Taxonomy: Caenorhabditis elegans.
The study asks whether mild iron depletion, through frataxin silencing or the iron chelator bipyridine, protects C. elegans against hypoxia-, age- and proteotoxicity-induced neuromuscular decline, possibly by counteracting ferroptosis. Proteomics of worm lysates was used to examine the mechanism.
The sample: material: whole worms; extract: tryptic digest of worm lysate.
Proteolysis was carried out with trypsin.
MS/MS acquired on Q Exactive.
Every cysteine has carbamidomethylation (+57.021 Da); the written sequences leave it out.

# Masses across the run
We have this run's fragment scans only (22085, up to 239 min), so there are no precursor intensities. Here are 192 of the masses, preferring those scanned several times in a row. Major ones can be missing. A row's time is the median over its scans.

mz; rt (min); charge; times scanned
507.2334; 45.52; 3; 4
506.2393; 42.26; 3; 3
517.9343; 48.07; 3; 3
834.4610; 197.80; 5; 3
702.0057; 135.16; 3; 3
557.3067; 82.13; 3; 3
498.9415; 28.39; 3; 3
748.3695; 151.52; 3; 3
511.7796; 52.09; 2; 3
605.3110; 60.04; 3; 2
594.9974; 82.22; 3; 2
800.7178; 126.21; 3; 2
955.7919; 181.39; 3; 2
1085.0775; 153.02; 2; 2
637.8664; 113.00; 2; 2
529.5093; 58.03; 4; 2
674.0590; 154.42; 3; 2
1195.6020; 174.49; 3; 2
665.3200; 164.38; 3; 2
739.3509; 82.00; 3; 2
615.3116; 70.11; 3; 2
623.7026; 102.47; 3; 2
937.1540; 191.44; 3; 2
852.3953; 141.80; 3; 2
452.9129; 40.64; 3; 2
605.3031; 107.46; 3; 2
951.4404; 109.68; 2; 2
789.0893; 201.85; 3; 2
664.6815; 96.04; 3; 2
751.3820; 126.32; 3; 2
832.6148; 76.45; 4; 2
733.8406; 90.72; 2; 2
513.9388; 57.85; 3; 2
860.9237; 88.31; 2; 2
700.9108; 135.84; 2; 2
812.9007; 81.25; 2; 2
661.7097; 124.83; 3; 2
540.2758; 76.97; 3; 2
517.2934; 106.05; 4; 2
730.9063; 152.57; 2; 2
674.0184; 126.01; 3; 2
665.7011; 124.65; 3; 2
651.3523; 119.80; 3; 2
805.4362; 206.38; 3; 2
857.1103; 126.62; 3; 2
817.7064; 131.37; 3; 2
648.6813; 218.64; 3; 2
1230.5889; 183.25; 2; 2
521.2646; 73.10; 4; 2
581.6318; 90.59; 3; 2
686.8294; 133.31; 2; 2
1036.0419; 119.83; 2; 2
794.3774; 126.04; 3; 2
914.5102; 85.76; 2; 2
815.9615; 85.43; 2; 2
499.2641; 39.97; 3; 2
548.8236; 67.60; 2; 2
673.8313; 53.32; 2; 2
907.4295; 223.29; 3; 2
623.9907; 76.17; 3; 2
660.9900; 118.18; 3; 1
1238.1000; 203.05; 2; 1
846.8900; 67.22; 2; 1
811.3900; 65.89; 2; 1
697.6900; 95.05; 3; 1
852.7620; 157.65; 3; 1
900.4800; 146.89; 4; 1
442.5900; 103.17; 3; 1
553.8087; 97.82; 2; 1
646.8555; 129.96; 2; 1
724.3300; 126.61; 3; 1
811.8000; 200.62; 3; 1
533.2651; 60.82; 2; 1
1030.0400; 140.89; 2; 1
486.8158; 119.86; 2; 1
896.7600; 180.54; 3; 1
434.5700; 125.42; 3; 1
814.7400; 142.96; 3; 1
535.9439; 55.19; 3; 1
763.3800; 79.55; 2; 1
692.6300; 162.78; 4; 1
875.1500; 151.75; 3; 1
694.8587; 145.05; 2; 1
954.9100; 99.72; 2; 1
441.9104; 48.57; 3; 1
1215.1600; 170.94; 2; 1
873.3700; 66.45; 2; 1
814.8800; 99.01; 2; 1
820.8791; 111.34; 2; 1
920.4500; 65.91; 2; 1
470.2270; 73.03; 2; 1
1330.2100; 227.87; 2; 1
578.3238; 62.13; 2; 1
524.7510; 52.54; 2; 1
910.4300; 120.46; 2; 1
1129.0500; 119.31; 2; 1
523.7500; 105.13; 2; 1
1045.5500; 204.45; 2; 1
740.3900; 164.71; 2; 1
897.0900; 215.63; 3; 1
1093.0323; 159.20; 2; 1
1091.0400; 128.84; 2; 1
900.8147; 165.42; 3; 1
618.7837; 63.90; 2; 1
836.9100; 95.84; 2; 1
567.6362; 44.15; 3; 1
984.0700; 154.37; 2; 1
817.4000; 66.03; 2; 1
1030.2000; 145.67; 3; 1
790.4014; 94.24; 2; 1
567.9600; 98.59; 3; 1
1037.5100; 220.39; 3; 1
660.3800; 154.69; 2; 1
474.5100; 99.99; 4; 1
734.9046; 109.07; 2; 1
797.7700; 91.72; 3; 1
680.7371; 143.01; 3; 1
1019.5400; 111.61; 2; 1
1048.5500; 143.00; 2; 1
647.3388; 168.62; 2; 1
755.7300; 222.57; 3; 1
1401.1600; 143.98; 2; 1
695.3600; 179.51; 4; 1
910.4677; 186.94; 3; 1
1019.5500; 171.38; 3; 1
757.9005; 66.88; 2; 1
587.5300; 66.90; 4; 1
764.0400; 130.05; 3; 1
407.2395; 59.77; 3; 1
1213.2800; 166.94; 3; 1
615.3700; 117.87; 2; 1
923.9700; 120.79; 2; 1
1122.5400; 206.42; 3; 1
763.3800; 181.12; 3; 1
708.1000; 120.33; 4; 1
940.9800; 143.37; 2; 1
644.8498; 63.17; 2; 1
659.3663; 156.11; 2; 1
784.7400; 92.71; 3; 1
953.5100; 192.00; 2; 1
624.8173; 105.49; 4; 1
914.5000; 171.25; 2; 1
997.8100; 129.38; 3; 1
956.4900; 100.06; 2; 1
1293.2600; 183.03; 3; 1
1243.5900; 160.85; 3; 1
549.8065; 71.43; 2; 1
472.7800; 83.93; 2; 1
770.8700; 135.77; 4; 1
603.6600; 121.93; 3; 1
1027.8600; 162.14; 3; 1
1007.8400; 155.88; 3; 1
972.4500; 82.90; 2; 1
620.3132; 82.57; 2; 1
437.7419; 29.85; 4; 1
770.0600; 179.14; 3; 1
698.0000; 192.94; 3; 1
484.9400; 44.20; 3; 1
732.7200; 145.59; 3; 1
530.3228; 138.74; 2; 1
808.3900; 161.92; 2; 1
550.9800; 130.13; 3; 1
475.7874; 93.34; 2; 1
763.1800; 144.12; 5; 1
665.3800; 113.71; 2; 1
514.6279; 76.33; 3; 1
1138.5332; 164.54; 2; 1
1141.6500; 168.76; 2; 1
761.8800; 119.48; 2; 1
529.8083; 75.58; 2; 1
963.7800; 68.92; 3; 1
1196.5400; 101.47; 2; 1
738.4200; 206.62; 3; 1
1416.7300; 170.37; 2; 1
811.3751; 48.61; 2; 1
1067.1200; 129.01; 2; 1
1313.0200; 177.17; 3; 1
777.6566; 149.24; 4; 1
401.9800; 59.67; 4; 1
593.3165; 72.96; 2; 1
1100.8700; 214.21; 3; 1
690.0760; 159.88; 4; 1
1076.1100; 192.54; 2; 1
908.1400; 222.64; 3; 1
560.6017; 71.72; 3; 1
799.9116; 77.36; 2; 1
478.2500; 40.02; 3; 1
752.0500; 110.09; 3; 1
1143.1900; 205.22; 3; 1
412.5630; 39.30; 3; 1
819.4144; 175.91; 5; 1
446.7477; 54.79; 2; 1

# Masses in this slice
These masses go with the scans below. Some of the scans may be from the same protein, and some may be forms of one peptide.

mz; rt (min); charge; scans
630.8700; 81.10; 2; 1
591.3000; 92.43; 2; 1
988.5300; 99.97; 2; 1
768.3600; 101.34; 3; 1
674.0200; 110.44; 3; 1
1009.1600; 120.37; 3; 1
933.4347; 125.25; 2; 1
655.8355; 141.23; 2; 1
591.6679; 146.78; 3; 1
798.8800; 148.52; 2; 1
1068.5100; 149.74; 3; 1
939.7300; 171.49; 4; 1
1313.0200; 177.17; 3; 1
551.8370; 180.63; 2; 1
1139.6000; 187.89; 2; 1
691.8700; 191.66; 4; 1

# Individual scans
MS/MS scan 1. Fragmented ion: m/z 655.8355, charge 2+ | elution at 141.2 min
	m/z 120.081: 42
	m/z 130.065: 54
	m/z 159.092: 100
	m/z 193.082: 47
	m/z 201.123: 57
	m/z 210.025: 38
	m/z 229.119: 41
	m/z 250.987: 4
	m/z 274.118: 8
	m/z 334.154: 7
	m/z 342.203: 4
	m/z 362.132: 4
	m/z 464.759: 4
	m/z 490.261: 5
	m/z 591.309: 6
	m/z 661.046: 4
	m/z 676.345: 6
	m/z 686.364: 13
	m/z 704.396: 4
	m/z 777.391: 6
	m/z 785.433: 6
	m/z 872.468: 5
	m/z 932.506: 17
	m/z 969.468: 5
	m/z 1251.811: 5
Peptide: DLLTKDVFWSS (confident, 99%)
Protein: Isobutyryl-CoA dehydrogenase, mitochondrial (acdh-9, Q95YB2)
Fragment assignments: 120.081 (F immonium), 159.092 (W immonium), 193.082 (y2), 201.123 (a2), 229.119 (b2), 274.118 (internal WS), 334.154 (internal FW), 342.203 (b3), 686.364 (b6), 785.433 (b7), 932.506 (b8), 969.468 (y8)

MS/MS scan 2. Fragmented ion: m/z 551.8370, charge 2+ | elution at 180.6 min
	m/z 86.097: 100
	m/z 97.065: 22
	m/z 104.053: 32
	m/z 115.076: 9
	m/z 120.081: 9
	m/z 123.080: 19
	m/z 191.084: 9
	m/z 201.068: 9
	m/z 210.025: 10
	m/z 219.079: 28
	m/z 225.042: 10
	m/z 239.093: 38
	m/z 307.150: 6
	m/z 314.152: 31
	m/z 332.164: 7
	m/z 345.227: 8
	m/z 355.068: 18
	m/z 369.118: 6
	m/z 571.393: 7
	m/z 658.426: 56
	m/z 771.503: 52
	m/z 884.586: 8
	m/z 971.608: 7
Peptide: MSILSLLLGR (confident, 99%)
Protein: Multifunctional protein pyr-1 (pyr-1, Q18990)
Fragment assignments: 86.097 (L/I immonium), 104.053 (M immonium), 191.084 (a2), 201.068 (b2-18), 219.079 (b2), 314.152 (b3-18), 332.164 (b3), 345.227 (y3), 571.393 (y5), 658.426 (y6), 771.503 (y7), 884.586 (y8), 971.608 (y9)

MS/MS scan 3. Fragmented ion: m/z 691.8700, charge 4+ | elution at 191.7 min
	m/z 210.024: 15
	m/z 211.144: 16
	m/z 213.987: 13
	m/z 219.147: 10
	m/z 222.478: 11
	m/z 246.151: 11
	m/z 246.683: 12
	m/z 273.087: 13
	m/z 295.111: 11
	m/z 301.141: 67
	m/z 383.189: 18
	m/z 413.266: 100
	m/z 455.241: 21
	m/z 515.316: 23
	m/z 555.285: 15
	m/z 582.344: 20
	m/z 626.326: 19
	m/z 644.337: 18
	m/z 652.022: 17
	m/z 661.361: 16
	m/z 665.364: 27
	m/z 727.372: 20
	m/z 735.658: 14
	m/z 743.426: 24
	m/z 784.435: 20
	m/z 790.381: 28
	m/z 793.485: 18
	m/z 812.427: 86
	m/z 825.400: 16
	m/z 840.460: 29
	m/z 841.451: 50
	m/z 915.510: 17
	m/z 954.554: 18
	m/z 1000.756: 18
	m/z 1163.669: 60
Peptide: DGKIPPGFPGVEYMLPLLLTAVHDGK (probable, 90%)
Protein: Multifunctional protein pyr-1 (pyr-1, Q18990)
Fragment assignments: 211.144 (internal IP), 295.111 (internal YM), 455.241 (b9(2+)), 555.285 (y5), 582.344 (y11(2+)), 626.326 (y6), 665.364 (b7), 727.372 (y7), 784.435 (y22(3+)), 812.427 (b8), 840.460 (y8), 841.451 (y15-18(2+)), 1163.669 (y11)

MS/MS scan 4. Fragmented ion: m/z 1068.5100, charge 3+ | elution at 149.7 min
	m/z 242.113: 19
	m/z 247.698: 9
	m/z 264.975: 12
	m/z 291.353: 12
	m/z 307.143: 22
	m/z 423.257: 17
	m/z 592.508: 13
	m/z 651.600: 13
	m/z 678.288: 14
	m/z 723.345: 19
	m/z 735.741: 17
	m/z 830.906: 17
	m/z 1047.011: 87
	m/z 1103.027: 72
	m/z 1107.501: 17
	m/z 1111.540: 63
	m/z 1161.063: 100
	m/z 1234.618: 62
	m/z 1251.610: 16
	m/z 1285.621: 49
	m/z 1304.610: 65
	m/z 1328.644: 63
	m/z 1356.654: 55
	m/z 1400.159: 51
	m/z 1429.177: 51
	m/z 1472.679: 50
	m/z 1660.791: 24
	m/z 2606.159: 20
Peptide: none found

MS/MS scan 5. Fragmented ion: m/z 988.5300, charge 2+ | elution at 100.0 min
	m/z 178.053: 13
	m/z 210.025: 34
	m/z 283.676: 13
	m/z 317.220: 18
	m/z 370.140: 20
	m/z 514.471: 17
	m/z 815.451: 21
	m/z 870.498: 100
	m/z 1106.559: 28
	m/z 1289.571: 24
Peptide: ILTFEDCKVPITNQIGK (possible, 60%); else something else (possible, 40%)
Protein: Isobutyryl-CoA dehydrogenase, mitochondrial (acdh-9, Q95YB2), if the peptide is right
Fragment assignments: 317.220 (y3), 870.498 (y8), 1106.559 (b9)

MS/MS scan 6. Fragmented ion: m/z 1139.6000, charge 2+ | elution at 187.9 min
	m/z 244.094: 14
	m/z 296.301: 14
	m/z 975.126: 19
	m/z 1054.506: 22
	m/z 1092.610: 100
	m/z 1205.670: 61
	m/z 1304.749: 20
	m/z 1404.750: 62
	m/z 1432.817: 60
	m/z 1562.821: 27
Peptide: GETLEDTVQVLGSYGDILVLR with an M+1 precursor (possible, 60%); else something else (possible, 40%)
Protein: Multifunctional protein pyr-1 (pyr-1, Q18990), if the peptide is right
Fragment assignments: 1054.506 (b10-18), 1092.610 (y10), 1205.670 (y11), 1304.749 (y12), 1432.817 (y13)

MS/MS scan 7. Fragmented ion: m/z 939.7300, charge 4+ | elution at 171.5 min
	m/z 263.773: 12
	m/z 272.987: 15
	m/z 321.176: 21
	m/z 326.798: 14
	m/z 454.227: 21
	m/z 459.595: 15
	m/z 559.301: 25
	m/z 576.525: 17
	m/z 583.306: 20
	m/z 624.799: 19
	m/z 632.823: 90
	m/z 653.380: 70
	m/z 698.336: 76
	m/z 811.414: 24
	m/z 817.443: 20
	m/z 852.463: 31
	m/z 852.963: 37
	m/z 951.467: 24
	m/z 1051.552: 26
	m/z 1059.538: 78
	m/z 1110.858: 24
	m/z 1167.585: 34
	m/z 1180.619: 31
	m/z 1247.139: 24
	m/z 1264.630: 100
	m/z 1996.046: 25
Peptide: LLCLYKDITLHYVAPSTELEMPQEVLDYVSSK with an M+1 precursor (probable, 90%)
Protein: Multifunctional protein pyr-1 (pyr-1, Q18990)
Fragment assignments: 321.176 (y3), 454.227 (internal PQEV), 583.306 (y5), 632.823 (y11(2+)), 698.336 (y6), 811.414 (y7), 852.463 (b14(2+)), 852.963 (b14(2+) iso1), 1059.538 (b18(2+)), 1167.585 (y10), 1180.619 (b20(2+)), 1264.630 (y11)

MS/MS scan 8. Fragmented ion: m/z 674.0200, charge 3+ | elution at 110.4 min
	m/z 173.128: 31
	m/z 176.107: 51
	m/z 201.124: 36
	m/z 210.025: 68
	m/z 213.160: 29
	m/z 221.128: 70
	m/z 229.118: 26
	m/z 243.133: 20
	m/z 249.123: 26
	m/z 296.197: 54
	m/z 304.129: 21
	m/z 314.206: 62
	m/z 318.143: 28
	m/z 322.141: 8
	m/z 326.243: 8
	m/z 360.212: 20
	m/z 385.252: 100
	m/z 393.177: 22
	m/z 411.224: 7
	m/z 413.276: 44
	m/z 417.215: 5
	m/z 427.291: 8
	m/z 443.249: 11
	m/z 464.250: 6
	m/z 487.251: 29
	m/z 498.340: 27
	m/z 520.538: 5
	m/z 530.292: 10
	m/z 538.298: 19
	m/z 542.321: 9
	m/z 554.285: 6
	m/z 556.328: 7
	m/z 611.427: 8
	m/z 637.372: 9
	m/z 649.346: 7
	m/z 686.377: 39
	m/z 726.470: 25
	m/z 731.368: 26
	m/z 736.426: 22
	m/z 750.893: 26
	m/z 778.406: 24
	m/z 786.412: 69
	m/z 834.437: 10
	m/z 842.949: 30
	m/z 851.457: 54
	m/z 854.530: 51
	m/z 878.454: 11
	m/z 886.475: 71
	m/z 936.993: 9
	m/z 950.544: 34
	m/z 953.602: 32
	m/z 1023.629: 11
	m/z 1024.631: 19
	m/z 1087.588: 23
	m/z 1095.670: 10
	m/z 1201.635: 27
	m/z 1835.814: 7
Peptide: FTSLAEGINHVDVVYVTR (confident, 99%)
Protein: Multifunctional protein pyr-1 (pyr-1, Q18990)
Fragment assignments: 221.128 (a2), 249.123 (b2), 318.143 (b3-18), 360.212 (y6-17(2+)), 538.298 (y4), 637.372 (y5), 649.346 (y11-17(2+)), 686.377 (y12(2+)), 736.426 (y6), 750.893 (y13(2+)), 786.412 (y14(2+)), 834.437 (y7-17), 842.949 (y15(2+)), 851.457 (y7), 886.475 (y16(2+)), 936.993 (y17(2+)), 950.544 (y8), 1087.588 (y9), 1201.635 (y10)
Likely also present: YSAAVQNLIPLR [z=2] - 322.141 (b3), 385.252 (y3), 393.177 (b4), 498.340 (y4), 611.427 (y5), 1023.629 (y9)

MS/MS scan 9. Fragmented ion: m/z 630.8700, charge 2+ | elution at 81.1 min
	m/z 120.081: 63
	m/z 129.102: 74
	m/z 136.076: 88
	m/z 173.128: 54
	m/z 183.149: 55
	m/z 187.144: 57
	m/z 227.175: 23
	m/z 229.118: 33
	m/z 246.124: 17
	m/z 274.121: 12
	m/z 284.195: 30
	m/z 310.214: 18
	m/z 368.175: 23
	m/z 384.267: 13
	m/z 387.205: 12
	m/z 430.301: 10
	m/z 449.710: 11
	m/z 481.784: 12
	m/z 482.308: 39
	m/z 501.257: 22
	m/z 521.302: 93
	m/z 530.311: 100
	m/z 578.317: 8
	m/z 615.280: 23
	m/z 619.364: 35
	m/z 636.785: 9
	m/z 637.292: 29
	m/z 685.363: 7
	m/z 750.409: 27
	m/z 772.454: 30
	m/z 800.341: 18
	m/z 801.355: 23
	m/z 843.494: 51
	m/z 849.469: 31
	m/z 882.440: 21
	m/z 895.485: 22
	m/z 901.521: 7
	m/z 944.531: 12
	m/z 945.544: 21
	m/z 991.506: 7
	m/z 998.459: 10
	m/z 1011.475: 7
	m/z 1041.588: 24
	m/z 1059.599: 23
Peptide: SLPIVMHPLPR with an M+1 precursor (confident, 99%)
Protein: Multifunctional protein pyr-1 (pyr-1, Q18990)
Fragment assignments: 173.128 (a2), 310.214 (internal PIV), 368.175 (internal VMH), 481.784 (y8(2+)), 482.308 (y4), 530.311 (y9(2+)), 619.364 (y5), 750.409 (y6), 849.469 (y7), 945.544 (y8-17), 1059.599 (y9)

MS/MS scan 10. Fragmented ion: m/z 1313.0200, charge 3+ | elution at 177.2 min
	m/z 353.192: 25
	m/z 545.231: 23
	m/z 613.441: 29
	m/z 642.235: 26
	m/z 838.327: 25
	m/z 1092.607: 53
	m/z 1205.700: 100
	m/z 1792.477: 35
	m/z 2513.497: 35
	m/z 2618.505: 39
Peptide: LGGSVISVDSQSSSVQKGETLEDTVQVLGSYGDILVLR with an M+1 precursor (possible, 50%); else something else (possible, 50%)
Protein: Multifunctional protein pyr-1 (pyr-1, Q18990), if the peptide is right
Fragment assignments: 613.441 (y5), 1092.607 (y10), 1205.700 (y11)

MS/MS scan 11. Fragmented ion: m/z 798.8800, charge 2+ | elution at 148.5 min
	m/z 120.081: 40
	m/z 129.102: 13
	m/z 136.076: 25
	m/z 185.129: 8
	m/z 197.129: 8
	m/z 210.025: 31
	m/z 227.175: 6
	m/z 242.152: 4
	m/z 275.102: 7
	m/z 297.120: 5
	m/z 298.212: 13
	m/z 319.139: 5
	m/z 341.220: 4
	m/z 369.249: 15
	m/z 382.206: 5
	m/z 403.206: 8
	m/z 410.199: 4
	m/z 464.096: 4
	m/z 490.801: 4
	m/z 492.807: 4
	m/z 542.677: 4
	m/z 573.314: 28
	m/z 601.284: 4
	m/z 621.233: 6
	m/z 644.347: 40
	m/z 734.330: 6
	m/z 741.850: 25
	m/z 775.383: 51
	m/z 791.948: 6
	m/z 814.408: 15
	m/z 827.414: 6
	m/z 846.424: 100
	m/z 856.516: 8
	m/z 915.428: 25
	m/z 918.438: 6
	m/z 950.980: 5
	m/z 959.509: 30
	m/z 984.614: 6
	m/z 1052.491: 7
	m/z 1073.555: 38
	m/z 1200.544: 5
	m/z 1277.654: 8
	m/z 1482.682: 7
Peptide: DGFGFNIAMAGLNGGR (confident, 99%)
Protein: Isobutyryl-CoA dehydrogenase, mitochondrial (acdh-9, Q95YB2)
Fragment assignments: 120.081 (F immonium), 185.129 (internal IA), 242.152 (internal AGL), 319.139 (internal GFN), 403.206 (y4), 573.314 (y6), 621.233 (b6-17), 644.347 (y7), 775.383 (y8), 846.424 (y9), 959.509 (y10), 1073.555 (y11), 1277.654 (y13)

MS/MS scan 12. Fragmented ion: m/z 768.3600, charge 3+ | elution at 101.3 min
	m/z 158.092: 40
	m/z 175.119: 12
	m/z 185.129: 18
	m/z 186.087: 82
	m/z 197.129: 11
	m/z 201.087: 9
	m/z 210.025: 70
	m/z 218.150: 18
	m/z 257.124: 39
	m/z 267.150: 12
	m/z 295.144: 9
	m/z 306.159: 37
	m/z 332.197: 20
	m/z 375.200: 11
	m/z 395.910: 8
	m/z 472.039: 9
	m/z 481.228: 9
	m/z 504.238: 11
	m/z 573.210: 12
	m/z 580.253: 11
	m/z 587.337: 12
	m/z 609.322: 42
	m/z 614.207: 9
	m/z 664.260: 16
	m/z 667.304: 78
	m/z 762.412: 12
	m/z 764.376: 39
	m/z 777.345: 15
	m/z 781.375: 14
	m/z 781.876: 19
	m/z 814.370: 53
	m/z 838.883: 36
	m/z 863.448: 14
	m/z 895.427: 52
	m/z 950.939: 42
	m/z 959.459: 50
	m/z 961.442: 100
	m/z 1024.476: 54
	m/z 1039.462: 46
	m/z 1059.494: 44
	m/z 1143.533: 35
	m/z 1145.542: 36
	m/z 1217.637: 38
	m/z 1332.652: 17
Peptide: NAAEQLDNDDPEKVALCAMAK (confident, 99%)
Protein: Isobutyryl-CoA dehydrogenase, mitochondrial (acdh-9, Q95YB2)
Fragment assignments: 158.092 (a2), 185.129 (internal AL), 186.087 (b2), 201.087 (internal AE), 218.150 (y2), 257.124 (b3), 580.253 (y5), 609.322 (y11(2+)), 764.376 (y7), 781.375 (y14(2+)), 781.876 (y14(2+) iso1), 838.883 (y15(2+)), 863.448 (y8), 895.427 (y16(2+)), 950.939 (y17-17(2+)), 959.459 (y17(2+)), 1059.494 (y19(2+)), 1217.637 (y11), 1332.652 (y12)

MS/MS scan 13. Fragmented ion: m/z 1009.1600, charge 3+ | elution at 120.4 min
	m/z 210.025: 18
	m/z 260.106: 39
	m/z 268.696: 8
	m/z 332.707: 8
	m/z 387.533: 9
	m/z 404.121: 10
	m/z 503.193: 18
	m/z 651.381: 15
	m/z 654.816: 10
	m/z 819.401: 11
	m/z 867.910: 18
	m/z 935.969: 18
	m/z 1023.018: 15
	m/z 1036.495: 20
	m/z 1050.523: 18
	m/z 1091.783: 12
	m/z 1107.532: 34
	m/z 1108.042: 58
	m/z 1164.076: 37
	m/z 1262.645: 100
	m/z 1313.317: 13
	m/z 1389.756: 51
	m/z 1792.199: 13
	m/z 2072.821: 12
Peptide: VCDQPVINGGDGTGEHPTQALLDVYTIR (probable, 90%)
Protein: Multifunctional protein pyr-1 (pyr-1, Q18990)
Fragment assignments: 260.106 (b2), 404.121 (internal CDQ), 503.193 (b4), 651.381 (y5), 935.969 (y17(2+)), 1050.523 (y20(2+)), 1107.532 (y21(2+)), 1108.042 (y21(2+) iso1), 1164.076 (y22(2+)), 1389.756 (y12)

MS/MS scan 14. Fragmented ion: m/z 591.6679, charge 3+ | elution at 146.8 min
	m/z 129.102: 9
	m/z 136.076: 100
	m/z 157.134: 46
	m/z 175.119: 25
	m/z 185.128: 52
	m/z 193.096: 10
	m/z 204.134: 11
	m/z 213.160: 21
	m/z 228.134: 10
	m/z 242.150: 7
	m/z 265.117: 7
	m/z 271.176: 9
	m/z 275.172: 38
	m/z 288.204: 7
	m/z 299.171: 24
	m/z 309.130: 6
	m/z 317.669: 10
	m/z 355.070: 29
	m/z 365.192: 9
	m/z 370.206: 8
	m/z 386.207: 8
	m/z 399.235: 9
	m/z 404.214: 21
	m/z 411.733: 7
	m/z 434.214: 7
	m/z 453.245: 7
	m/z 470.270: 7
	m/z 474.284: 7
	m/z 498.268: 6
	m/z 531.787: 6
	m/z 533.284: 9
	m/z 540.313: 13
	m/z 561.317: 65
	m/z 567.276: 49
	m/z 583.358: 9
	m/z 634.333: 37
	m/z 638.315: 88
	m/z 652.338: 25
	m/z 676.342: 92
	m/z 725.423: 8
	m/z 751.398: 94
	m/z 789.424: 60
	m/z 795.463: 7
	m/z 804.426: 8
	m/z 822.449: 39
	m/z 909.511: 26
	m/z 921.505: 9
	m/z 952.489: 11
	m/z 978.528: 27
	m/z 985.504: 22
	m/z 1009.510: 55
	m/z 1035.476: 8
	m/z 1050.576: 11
Peptide: ALIGGALGAAGGILAYEAGK (confident, 98%)
Protein: CX domain-containing protein (pqn-83, Q9U2K1)
Fragment assignments: 129.102 (y1-18), 136.076 (Y immonium), 157.134 (a2), 185.128 (b2), 204.134 (y2), 228.134 (internal IGG), 242.150 (internal GAL), 275.172 (y3), 299.171 (internal IGGA), 386.207 (y4-18), 404.214 (y4), 567.276 (y5), 638.315 (y6), 751.398 (y7), 909.511 (b12), 921.505 (y9), 978.528 (y10)
Likely also present: HNISVTLGYLDSWLR [z=3] - 175.119 (y1), 288.204 (y2), 365.192 (b3), 474.284 (y3), 561.317 (y4), 652.338 (b6), 676.342 (y5), 789.424 (y6), 822.449 (b8), 952.489 (y7), 985.504 (b9), 1009.510 (y8)

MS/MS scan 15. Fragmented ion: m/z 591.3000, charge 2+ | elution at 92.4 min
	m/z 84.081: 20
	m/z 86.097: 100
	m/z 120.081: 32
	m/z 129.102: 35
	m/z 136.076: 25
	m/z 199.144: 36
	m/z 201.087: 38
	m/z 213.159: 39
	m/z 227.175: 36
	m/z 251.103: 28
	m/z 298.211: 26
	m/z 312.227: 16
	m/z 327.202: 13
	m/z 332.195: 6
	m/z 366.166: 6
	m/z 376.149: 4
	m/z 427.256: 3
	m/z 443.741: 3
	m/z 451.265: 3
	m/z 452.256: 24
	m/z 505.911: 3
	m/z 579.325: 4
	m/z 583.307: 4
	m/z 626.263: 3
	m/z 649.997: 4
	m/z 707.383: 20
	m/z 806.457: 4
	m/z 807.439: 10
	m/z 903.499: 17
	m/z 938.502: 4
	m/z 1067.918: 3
Peptide: DYPVQQYLR (confident, 99%)
Protein: Isobutyryl-CoA dehydrogenase, mitochondrial (acdh-9, Q95YB2)
Fragment assignments: 86.097 (L/I immonium), 136.076 (Y immonium), 251.103 (a2), 376.149 (b3), 443.741 (y7-17(2+)), 451.265 (y3), 452.256 (y7(2+)), 579.325 (y4), 707.383 (y5), 806.457 (y6), 903.499 (y7)

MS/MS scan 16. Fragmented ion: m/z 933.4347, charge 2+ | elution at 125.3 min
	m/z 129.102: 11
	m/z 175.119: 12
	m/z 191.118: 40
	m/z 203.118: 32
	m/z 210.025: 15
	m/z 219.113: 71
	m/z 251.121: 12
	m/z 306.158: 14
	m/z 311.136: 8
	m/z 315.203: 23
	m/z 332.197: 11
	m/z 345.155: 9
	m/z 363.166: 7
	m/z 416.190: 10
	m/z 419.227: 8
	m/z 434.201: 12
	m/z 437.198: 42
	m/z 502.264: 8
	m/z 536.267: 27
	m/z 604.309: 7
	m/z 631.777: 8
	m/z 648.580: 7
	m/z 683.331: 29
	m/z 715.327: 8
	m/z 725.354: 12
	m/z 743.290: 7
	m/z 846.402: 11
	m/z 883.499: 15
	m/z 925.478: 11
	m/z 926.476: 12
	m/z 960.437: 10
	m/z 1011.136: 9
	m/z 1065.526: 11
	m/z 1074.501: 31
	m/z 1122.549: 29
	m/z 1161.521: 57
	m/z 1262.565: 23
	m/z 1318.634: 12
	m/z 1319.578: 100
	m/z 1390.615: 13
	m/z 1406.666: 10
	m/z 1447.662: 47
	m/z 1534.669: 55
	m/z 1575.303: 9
Peptide: AFISGAGTSNNYFVMMR (confident, 99%)
Protein: Isobutyryl-CoA dehydrogenase, mitochondrial (acdh-9, Q95YB2)
Fragment assignments: 175.119 (y1), 191.118 (a2), 219.113 (b2), 306.158 (y2), 311.136 (internal YF), 332.197 (b3), 419.227 (b4), 437.198 (y3), 536.267 (y4), 604.309 (b7), 631.777 (y10(2+)), 683.331 (y5), 715.327 (y13-18(2+)), 846.402 (y6), 960.437 (y7), 1074.501 (y8), 1161.521 (y9), 1262.565 (y10), 1319.578 (y11), 1390.615 (y12), 1447.662 (y13), 1534.669 (y14)

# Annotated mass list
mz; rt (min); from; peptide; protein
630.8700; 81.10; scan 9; SLPIVMHPLPR with an M+1 precursor; pyr-1
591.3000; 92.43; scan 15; DYPVQQYLR; acdh-9
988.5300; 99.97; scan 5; ILTFEDCKVPITNQIGK (uncertain); acdh-9, if the peptide is right
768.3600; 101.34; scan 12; NAAEQLDNDDPEKVALCAMAK; acdh-9
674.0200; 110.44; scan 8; FTSLAEGINHVDVVYVTR; pyr-1
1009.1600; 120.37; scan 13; VCDQPVINGGDGTGEHPTQALLDVYTIR; pyr-1
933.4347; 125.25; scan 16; AFISGAGTSNNYFVMMR; acdh-9
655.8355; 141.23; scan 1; DLLTKDVFWSS; acdh-9
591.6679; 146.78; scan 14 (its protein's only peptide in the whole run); ALIGGALGAAGGILAYEAGK; pqn-83 (rests on one peptide)
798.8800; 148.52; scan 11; DGFGFNIAMAGLNGGR; acdh-9
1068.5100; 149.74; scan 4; unlabelled; -
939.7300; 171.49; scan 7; LLCLYKDITLHYVAPSTELEMPQEVLDYVSSK with an M+1 precursor; pyr-1
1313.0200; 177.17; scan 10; LGGSVISVDSQSSSVQKGETLEDTVQVLGSYGDILVLR with an M+1 precursor (uncertain); pyr-1, if the peptide is right
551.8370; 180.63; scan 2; MSILSLLLGR; pyr-1
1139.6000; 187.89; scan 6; GETLEDTVQVLGSYGDILVLR with an M+1 precursor (uncertain); pyr-1, if the peptide is right
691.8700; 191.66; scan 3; DGKIPPGFPGVEYMLPLLLTAVHDGK; pyr-1

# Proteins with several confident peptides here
- Scans 1, 11, 12, 15 and 16: 5 peptides of Isobutyryl-CoA dehydrogenase, mitochondrial (acdh-9, Q95YB2). These scans cover residues 176-192, 250-265, 323-343, 369-377 and 399-409 of its 409 residues. Scan 5 may belong here too.
- Scans 2, 3, 7, 8, 9 and 13: 6 peptides of Multifunctional protein pyr-1 (pyr-1, Q18990). These scans cover residues 1708-1733, 1991-2018, 2047-2078, 2086-2103, 2148-2158 and 2186-2195 of its 2198 residues. Scans 6 and 10 may belong here too.